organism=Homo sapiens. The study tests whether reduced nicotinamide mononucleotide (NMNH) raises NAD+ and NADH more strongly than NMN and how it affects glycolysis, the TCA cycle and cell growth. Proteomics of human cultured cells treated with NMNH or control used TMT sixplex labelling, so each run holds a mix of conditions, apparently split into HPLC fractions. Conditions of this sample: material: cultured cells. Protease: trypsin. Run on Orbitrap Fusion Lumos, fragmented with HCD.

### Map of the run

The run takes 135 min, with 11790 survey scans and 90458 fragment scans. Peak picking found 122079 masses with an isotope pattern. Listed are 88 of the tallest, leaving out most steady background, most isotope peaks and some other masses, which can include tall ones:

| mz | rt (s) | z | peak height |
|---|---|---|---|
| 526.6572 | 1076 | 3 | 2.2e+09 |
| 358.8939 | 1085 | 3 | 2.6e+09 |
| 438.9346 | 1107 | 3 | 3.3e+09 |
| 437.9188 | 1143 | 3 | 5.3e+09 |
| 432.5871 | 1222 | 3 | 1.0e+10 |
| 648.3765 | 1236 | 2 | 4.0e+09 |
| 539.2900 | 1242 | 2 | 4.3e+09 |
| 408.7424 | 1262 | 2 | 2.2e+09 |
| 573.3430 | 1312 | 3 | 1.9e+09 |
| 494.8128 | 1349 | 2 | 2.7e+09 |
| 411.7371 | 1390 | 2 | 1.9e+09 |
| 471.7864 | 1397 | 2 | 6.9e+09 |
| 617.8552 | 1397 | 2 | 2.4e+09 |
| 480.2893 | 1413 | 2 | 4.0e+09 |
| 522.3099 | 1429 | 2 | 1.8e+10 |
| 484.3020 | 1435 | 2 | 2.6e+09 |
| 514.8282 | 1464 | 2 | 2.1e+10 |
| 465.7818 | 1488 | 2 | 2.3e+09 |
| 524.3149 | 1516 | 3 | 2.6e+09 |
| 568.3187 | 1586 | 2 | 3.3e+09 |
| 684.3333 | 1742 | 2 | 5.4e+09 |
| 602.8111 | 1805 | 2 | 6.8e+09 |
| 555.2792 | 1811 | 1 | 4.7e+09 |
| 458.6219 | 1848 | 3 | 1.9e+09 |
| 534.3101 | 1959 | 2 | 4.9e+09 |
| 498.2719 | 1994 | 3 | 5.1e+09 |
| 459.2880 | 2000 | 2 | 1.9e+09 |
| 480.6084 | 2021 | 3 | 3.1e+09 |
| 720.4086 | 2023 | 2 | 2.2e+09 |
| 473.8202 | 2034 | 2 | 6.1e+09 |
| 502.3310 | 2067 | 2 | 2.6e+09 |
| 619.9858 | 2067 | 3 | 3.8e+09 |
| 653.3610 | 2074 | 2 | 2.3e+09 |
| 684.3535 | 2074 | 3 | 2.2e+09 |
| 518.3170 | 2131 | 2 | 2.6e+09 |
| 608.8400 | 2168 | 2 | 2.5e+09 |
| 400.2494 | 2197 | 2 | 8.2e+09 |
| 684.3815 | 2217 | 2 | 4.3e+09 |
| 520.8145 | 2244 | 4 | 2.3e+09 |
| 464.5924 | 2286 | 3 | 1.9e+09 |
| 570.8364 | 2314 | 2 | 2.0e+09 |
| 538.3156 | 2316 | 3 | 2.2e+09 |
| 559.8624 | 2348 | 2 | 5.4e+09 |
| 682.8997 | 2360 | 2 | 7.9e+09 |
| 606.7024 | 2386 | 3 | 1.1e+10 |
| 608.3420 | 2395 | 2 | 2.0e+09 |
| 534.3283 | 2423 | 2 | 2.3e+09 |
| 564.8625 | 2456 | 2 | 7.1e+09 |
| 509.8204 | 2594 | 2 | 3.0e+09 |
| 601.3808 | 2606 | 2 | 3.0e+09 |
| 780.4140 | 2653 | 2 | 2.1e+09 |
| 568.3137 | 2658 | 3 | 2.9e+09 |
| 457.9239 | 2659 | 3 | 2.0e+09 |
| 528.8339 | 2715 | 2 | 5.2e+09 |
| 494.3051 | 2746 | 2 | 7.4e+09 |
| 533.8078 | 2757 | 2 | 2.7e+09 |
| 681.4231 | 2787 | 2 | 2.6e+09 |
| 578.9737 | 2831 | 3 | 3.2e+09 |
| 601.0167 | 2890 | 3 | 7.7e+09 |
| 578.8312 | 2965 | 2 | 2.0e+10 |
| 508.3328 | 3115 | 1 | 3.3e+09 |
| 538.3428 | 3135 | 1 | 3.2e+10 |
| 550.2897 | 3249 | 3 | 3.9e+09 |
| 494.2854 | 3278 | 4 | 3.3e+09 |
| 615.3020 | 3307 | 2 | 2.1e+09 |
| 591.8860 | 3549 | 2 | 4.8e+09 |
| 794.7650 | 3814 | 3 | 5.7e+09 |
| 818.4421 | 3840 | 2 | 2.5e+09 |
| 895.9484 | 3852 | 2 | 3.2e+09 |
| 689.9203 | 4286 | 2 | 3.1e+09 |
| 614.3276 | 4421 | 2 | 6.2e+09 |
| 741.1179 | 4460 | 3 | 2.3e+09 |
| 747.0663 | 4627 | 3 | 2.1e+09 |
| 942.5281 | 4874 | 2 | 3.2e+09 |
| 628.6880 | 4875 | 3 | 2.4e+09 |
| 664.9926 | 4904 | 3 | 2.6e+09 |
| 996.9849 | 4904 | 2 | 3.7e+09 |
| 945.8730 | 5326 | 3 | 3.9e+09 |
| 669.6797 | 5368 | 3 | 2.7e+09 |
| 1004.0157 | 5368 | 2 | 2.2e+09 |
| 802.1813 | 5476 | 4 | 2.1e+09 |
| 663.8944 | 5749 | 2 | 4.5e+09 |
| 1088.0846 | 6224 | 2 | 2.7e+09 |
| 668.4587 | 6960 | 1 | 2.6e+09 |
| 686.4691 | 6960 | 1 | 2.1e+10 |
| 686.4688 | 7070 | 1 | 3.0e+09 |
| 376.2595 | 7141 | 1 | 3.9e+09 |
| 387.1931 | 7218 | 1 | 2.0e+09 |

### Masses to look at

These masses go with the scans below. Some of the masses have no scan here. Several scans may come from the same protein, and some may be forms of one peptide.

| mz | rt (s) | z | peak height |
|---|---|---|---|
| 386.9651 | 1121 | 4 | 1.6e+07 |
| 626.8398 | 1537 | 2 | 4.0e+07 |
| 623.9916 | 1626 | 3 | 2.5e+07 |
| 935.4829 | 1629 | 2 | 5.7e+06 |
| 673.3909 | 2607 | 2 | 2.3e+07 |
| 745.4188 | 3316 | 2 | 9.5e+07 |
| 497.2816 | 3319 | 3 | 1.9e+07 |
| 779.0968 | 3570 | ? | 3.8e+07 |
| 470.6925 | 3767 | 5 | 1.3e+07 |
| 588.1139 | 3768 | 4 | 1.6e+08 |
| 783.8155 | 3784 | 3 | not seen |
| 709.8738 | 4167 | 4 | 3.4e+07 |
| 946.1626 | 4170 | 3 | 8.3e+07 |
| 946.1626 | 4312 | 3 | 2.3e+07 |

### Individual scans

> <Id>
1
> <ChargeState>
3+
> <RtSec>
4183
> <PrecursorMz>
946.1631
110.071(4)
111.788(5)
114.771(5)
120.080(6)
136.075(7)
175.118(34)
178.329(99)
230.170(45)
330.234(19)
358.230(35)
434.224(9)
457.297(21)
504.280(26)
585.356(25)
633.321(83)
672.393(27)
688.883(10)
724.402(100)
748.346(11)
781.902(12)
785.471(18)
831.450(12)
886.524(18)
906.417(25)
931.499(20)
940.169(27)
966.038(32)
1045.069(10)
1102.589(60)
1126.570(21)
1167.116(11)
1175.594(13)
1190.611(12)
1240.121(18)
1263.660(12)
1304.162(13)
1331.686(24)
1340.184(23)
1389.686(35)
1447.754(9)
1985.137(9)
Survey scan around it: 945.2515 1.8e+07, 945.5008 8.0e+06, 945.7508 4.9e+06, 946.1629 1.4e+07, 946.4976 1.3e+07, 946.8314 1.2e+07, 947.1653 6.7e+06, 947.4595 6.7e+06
Assignment: [TMT6plex]-QVQSLTC[Carbamidomethyl]EVDALK[TMT6plex]GTN[Deamidated]ESLER
Conf.: 0.99
Not ruled out: none found
From: Vimentin (VIM, P08670)
Annotated peaks: 175.118 = y1; 230.170 = intact tag; 330.234 = a1; 358.230 = b1; 457.297 = b2; 504.280 = y4; 585.356 = b3; 633.321 = y5; 672.393 = b4; 688.883 = y10^2+; 724.402 = y11^2+; 748.346 = y6; 785.471 = b5; 831.450 = y13^2+; 886.524 = b6; 906.417 = y8; 940.169 = precursor-H2O^3+; 966.038 = b13^2+; 1045.069 = b15^2+; 1102.589 = b16^2+; 1126.570 = y18^2+; 1167.116 = b17^2+; 1175.594 = b8; 1190.611 = y19^2+; 1240.121 = y20^2+; 1263.660 = y9; 1331.686 = b20^2+; 1389.686 = b10

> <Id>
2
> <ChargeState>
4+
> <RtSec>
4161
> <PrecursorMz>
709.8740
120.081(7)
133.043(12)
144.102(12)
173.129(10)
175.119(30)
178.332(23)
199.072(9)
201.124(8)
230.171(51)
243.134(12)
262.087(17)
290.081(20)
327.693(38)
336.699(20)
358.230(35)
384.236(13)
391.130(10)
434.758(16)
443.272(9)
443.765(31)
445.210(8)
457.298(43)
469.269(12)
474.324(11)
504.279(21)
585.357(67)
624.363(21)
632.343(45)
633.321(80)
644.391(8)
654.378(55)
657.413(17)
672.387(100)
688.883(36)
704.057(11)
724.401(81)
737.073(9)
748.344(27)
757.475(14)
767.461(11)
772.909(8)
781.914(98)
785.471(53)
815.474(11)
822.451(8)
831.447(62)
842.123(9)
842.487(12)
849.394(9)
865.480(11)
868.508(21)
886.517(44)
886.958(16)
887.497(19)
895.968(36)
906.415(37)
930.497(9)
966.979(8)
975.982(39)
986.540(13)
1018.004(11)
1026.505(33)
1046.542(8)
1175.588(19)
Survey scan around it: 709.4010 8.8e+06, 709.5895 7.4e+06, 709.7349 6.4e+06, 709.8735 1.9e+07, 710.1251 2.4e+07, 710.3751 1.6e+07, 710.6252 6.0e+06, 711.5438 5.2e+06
The same neutral mass as scan 1, at another charge and at about the same time. Shared peaks include scan 1's y1, y4, y5, y6, y8, y10^2+, y11^2+ and y13^2+.
Assignment: [TMT6plex]-QVQSLTC[Carbamidomethyl]EVDALK[TMT6plex]GTN[Deamidated]ESLER
Conf.: 0.99
Not ruled out: none found
From: Vimentin (VIM, P08670)
Annotated peaks: 133.043 = imm. C(cam); 173.129 = internal SL-CO; 175.119 = y1; 201.124 = internal SL; 230.171 = intact tag; 243.134 = internal LE; 262.087 = internal TC[Carbamidomethyl]; 290.081 = internal C[Carbamidomethyl]E; 358.230 = b1; 391.130 = internal TC[Carbamidomethyl]E; 457.298 = b2; 504.279 = y4; 585.357 = b3; 632.343 = y9^2+; 633.321 = y5; 644.391 = a4; 654.378 = b4-H2O; 657.413 = internal DALK[TMT6plex]; 672.387 = b4; 688.883 = y10^2+; 724.401 = y11^2+; 748.344 = y6; 757.475 = a5; 767.461 = b5-H2O; 772.909 = y12-H2O^2+; 781.914 = y12^2+; 785.471 = b5; 822.451 = y13-H2O^2+; 831.447 = y13^2+; 849.394 = y7; 868.508 = b6-H2O; 886.517 = b6; 886.958 = y14-H2O^2+; 895.968 = y14^2+; 906.415 = y8; 966.979 = y15-H2O^2+; 975.982 = y15^2+; 1018.004 = y16-NH3^2+; 1026.505 = y16^2+; 1046.542 = b7; 1175.588 = b8

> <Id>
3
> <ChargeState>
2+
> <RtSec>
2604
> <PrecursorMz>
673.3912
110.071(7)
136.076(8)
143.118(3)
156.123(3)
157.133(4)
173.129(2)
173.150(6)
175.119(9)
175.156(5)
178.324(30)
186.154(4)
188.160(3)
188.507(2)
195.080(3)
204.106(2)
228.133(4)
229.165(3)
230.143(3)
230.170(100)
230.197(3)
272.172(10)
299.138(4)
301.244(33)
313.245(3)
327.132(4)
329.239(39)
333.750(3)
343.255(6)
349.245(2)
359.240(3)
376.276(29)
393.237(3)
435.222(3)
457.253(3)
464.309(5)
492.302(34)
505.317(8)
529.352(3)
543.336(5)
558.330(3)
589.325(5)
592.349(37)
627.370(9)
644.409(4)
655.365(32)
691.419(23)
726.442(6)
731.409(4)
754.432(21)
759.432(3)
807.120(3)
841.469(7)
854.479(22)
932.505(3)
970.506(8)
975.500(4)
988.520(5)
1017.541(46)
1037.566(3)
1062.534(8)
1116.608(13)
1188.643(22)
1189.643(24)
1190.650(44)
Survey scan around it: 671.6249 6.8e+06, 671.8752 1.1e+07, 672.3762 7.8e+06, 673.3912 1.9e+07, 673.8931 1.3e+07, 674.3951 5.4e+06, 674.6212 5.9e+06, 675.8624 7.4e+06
Assignment: [TMT6plex]-VYYVSEK[TMT6plex]
Conf.: 0.99
Not ruled out: none found
From: 60S ribosome subunit biogenesis protein NIP7 homolog (NIP7, Q9Y221)
Annotated peaks: 136.076 = imm. Y; 230.170 = intact tag; 299.138 = internal YY-CO; 301.244 = a1; 327.132 = internal YY; 329.239 = b1; 376.276 = y1; 464.309 = a2; 492.302 = b2; 505.317 = y2; 592.349 = y3; 627.370 = a3; 655.365 = b3; 691.419 = y4; 726.442 = a4; 754.432 = b4; 841.469 = b5; 854.479 = y5; 970.506 = b6; 1017.541 = y6

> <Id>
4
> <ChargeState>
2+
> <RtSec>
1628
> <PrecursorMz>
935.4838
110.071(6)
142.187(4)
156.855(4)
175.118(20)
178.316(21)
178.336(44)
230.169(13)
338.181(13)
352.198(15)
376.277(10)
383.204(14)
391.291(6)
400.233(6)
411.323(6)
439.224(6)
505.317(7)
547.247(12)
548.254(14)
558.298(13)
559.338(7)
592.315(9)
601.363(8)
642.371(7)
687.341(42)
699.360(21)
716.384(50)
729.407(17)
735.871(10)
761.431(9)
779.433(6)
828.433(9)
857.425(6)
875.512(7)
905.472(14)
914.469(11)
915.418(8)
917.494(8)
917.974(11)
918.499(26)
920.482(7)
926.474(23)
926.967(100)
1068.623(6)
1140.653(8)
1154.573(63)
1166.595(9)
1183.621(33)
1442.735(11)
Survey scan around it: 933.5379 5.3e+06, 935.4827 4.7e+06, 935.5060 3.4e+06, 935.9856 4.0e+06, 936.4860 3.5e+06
Assignment: [TMT6plex]-SQRDPLAADESAPQR
Conf.: 0.90
Not ruled out: none found
From: Protein LTV1 homolog (LTV1, Q96GA3)
Annotated peaks: 175.118 = y1; 230.169 = intact tag; 383.204 = y3-NH3; 400.233 = y3; 558.298 = y5; 592.315 = b9^2+; 601.363 = b3; 687.341 = y6; 699.360 = b4-NH3; 716.384 = b4; 735.871 = b12^2+; 926.474 = precursor-H2O^2+; 926.967 = precursor-NH3^2+; 1154.573 = y11; 1166.595 = b9-NH3; 1183.621 = b9

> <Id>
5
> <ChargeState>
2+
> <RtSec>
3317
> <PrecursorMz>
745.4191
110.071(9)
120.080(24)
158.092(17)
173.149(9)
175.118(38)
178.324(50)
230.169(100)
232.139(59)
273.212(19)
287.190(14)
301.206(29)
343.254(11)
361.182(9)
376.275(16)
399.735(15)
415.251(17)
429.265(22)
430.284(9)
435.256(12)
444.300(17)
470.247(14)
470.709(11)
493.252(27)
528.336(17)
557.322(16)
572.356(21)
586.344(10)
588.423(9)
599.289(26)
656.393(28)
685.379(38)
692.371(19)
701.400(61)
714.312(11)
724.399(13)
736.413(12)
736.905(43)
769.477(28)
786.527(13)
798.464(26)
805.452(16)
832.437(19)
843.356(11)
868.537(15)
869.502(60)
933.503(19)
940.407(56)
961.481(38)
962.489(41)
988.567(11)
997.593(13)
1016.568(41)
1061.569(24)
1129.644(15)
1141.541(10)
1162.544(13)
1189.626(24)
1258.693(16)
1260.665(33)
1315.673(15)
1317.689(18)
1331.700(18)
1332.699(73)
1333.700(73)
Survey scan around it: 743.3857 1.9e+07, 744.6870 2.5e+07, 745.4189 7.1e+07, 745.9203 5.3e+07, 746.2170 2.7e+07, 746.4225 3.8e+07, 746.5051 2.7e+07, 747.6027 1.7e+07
Assignment: [TMT6plex]-AQQQLAFLEGR
Conf.: 0.99
Not ruled out: none found
From: Coiled-coil and C2 domain-containing protein 1A (CC2D1A, Q6P1N0)
Annotated peaks: 120.080 = imm. F; 158.092 = y1-NH3; 175.118 = y1; 230.169 = intact tag; 232.139 = y2; 273.212 = a1; 301.206 = b1; 361.182 = y3; 429.265 = b2; 557.322 = b3; 685.379 = b4; 692.371 = y6; 736.413 = precursor-H2O^2+; 736.905 = precursor-NH3^2+; 798.464 = b5; 805.452 = y7; 869.502 = b6; 933.503 = y8; 988.567 = a7; 1016.568 = b7; 1061.569 = y9; 1129.644 = b8; 1189.626 = y10; 1258.693 = b9

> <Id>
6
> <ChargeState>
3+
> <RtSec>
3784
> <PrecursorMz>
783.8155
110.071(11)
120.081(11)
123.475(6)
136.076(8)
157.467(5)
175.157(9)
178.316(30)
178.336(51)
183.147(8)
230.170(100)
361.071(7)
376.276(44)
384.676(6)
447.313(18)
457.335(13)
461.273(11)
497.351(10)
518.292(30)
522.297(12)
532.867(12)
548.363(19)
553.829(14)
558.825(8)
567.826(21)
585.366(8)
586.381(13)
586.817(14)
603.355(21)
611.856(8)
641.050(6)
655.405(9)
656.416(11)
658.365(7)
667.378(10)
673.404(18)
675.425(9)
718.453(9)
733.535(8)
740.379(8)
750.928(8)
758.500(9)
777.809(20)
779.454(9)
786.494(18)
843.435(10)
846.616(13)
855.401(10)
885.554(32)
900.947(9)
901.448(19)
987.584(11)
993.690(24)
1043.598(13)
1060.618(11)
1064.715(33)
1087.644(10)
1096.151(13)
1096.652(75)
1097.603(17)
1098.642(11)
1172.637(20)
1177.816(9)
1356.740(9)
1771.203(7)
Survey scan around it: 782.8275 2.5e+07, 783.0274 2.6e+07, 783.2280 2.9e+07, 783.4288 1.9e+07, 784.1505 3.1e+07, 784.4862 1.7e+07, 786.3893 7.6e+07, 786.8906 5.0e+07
Assignment: K[TMT6plex]VESLQEEIAFLK[TMT6plex]K[TMT6plex]
Conf.: 0.95
Not ruled out: none found
From: Vimentin (VIM, P08670)
Annotated peaks: 120.081 = imm. F; 230.170 = intact tag; 376.276 = y1; 457.335 = b2; 497.351 = y4^2+; 522.297 = b7^2+; 532.867 = y5^2+; 586.381 = b3; 586.817 = b8^2+; 655.405 = b4-H2O; 673.404 = b4; 718.453 = y8^2+; 733.535 = y2; 758.500 = a5; 777.809 = precursor-H2O^3+; 786.494 = b5; 846.616 = y3; 987.584 = b13^2+; 993.690 = y4; 1043.598 = b7; 1064.715 = y5; 1172.637 = b8; 1177.816 = y6; 1356.740 = b10

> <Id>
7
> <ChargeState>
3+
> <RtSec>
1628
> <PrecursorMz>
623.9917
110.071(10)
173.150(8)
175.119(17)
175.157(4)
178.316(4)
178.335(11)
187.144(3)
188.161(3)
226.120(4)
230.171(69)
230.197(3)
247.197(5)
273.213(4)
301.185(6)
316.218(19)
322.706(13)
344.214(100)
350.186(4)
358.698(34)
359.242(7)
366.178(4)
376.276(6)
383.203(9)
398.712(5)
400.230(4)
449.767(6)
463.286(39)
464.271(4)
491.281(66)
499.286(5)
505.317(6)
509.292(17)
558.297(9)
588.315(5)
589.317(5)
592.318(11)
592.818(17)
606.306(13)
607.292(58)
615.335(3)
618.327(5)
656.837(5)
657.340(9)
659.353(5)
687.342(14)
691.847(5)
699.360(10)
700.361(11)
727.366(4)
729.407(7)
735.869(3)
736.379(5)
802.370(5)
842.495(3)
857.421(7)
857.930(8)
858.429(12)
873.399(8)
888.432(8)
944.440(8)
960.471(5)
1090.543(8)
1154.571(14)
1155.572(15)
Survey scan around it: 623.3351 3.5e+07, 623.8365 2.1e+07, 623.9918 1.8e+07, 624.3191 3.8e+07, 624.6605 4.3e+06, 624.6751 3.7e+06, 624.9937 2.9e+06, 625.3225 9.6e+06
The same neutral mass as scan 4, in a different charge state and at about the same time. Recurring here: scan 4's b9^2+, b12^2+, y1, y3, y5, y6 and y11.
Assignment: [TMT6plex]-SQRDPLAADESAPQR
Conf.: 0.99
Not ruled out: none found
From: Protein LTV1 homolog (LTV1, Q96GA3)
Annotated peaks: 175.119 = y1; 230.171 = intact tag; 301.185 = b3^2+; 350.186 = b4-NH3^2+; 358.698 = b4^2+; 383.203 = y3-NH3; 398.712 = b5-NH3^2+; 400.230 = y3; 499.286 = b7^2+; 558.297 = y5; 592.318 = b9^2+; 656.837 = b10^2+; 687.342 = y6; 691.847 = b11-NH3^2+; 699.360 = b4-NH3; 700.361 = b11^2+; 727.366 = b12-NH3^2+; 735.869 = b12^2+; 802.370 = y7; 873.399 = y8; 944.440 = y9; 1154.571 = y11; 1155.572 = y11 13C

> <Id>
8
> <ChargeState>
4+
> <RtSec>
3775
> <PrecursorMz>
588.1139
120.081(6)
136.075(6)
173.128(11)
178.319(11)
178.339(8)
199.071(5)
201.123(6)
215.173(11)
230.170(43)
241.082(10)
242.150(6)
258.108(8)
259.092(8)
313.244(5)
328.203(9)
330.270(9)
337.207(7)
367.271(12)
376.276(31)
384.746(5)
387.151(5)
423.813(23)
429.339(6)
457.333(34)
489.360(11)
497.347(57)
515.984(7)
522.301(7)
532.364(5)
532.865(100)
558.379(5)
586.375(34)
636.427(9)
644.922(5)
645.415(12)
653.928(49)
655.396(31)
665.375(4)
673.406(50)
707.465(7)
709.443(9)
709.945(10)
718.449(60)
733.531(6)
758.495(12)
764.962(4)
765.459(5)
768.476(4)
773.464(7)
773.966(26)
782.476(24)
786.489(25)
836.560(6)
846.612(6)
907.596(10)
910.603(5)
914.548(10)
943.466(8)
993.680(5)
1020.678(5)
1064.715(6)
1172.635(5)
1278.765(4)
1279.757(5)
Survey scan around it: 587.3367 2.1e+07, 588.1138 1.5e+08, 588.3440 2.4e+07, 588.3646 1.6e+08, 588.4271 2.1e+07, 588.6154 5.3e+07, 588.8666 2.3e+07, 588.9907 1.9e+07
The same neutral mass as scan 6, in a different charge state and at about the same time. Recurring here: scan 6's y1, y2, y3, y4, y4^2+, y5, y5^2+ and y8^2+.
Assignment: K[TMT6plex]VESLQEEIAFLK[TMT6plex]K[TMT6plex]
Conf.: 0.99
Not ruled out: none found
From: Vimentin (VIM, P08670)
Annotated peaks: 120.081 = imm. F; 173.128 = internal SL-CO; 201.123 = internal SL; 230.170 = intact tag; 241.082 = internal EE-H2O; 242.150 = internal LQ; 258.108 = internal QE; 259.092 = internal EE; 328.203 = b4-H2O^2+; 330.270 = a1; 337.207 = b4^2+; 367.271 = y2^2+; 376.276 = y1; 384.746 = b5-H2O^2+; 387.151 = internal QEE; 423.813 = y3^2+; 429.339 = a2; 457.333 = b2; 497.347 = y4^2+; 522.301 = b7^2+; 532.865 = y5^2+; 558.379 = a3; 586.375 = b3; 644.922 = y7-H2O^2+; 645.415 = y7-NH3^2+; 653.928 = y7^2+; 655.396 = b4-H2O; 673.406 = b4; 709.443 = y8-H2O^2+; 709.945 = y8-H2O^2+ 13C; 718.449 = y8^2+; 733.531 = y2; 758.495 = a5; 768.476 = b5-H2O; 773.464 = y9-H2O^2+; 773.966 = y9-NH3^2+; 782.476 = y9^2+; 786.489 = b5; 846.612 = y3; 914.548 = b6; 993.680 = y4; 1064.715 = y5; 1172.635 = b8

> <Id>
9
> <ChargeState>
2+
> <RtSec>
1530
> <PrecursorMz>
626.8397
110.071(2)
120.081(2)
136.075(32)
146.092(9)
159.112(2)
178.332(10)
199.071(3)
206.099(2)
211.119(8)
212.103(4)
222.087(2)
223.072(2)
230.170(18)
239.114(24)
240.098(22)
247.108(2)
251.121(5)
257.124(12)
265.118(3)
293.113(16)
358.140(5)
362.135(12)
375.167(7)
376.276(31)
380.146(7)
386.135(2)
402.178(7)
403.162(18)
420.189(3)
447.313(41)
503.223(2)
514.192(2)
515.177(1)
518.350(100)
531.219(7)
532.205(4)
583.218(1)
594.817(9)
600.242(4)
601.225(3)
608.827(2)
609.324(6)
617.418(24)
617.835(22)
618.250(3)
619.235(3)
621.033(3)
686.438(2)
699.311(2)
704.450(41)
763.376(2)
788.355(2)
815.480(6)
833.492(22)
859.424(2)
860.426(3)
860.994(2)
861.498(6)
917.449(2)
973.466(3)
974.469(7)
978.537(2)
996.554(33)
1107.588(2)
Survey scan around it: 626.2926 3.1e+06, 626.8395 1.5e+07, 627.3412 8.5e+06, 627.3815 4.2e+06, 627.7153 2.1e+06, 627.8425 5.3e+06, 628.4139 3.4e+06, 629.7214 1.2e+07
Assignment: QQYESVAAK[TMT6plex]
Conf.: 0.99
Not ruled out: none found
From: Vimentin (VIM, P08670)
Annotated peaks: 136.075 = imm. Y; 230.170 = intact tag; 239.114 = b2-H2O; 240.098 = b2-NH3; 257.124 = b2; 265.118 = internal YE-CO; 293.113 = internal YE; 362.135 = internal YES-H2O; 376.276 = y1; 380.146 = internal YES; 402.178 = b3-H2O; 403.162 = b3-NH3; 420.189 = b3; 447.313 = y2; 518.350 = y3; 531.219 = b4-H2O; 532.205 = b4-NH3; 617.418 = y4; 617.835 = precursor-H2O^2+; 618.250 = b5-H2O; 619.235 = b5-NH3; 686.438 = y5-H2O; 704.450 = y5; 788.355 = b7-H2O; 815.480 = y6-H2O; 833.492 = y6; 978.537 = y7-H2O; 996.554 = y7; 1107.588 = y8-NH3

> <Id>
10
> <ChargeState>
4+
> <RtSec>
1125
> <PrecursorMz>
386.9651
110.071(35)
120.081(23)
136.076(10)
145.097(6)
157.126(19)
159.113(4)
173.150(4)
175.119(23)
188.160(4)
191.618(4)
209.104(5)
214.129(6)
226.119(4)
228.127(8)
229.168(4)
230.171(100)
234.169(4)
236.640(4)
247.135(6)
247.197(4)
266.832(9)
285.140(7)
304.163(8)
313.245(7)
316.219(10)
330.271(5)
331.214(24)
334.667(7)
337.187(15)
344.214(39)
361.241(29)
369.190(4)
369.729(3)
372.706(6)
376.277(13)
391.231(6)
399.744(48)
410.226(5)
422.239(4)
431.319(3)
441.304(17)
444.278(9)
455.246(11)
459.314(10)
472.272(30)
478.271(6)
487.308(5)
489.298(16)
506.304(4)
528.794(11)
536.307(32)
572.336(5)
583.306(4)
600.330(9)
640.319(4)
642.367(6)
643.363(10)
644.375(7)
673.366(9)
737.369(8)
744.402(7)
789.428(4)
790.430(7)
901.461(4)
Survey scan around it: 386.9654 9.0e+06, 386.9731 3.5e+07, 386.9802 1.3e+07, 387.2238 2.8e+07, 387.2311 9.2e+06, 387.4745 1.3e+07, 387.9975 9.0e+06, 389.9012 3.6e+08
Assignment: unassigned

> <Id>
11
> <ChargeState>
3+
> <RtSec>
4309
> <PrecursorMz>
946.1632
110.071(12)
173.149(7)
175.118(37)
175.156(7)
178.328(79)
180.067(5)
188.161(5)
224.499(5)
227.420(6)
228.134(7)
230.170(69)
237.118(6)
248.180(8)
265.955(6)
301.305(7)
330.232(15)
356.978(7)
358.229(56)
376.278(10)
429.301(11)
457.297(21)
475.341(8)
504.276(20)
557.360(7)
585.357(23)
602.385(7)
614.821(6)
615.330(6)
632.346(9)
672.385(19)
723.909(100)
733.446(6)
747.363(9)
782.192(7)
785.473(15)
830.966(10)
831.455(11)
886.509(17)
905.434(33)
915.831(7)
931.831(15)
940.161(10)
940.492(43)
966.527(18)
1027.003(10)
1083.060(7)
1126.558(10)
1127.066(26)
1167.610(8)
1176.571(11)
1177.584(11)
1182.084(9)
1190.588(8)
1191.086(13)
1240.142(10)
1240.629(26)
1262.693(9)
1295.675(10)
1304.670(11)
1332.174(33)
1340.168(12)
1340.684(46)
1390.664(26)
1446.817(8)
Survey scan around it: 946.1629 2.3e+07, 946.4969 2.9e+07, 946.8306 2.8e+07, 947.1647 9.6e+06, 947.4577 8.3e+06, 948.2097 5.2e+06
Assignment: none found

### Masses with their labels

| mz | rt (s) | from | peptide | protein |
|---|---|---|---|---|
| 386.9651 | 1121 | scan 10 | not assigned | - |
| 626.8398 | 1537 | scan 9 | QQYESVAAK[TMT6plex] | VIM |
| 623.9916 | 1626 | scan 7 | [TMT6plex]-SQRDPLAADESAPQR | LTV1 |
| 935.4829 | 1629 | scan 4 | [TMT6plex]-SQRDPLAADESAPQR | LTV1 |
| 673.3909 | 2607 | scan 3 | [TMT6plex]-VYYVSEK[TMT6plex] | NIP7 |
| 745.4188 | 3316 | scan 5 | [TMT6plex]-AQQQLAFLEGR | CC2D1A |
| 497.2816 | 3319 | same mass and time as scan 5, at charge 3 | [TMT6plex]-AQQQLAFLEGR | CC2D1A |
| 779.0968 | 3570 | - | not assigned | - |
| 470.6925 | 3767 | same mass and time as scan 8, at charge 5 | K[TMT6plex]VESLQEEIAFLK[TMT6plex]K[TMT6plex] | VIM |
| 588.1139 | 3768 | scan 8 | K[TMT6plex]VESLQEEIAFLK[TMT6plex]K[TMT6plex] | VIM |
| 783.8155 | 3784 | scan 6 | K[TMT6plex]VESLQEEIAFLK[TMT6plex]K[TMT6plex] | VIM |
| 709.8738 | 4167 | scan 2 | [TMT6plex]-QVQSLTC[Carbamidomethyl]EVDALK[TMT6plex]GTN[Deamidated]ESLER | VIM |
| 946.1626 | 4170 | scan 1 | [TMT6plex]-QVQSLTC[Carbamidomethyl]EVDALK[TMT6plex]GTN[Deamidated]ESLER | VIM |
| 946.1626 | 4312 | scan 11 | not assigned | - |

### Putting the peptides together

- Scans 1, 2, 6, 8 and 9: 3 peptides of Vimentin (VIM, P08670). These scans cover residues 223-236, 274-282 and 322-342 of its 466 residues.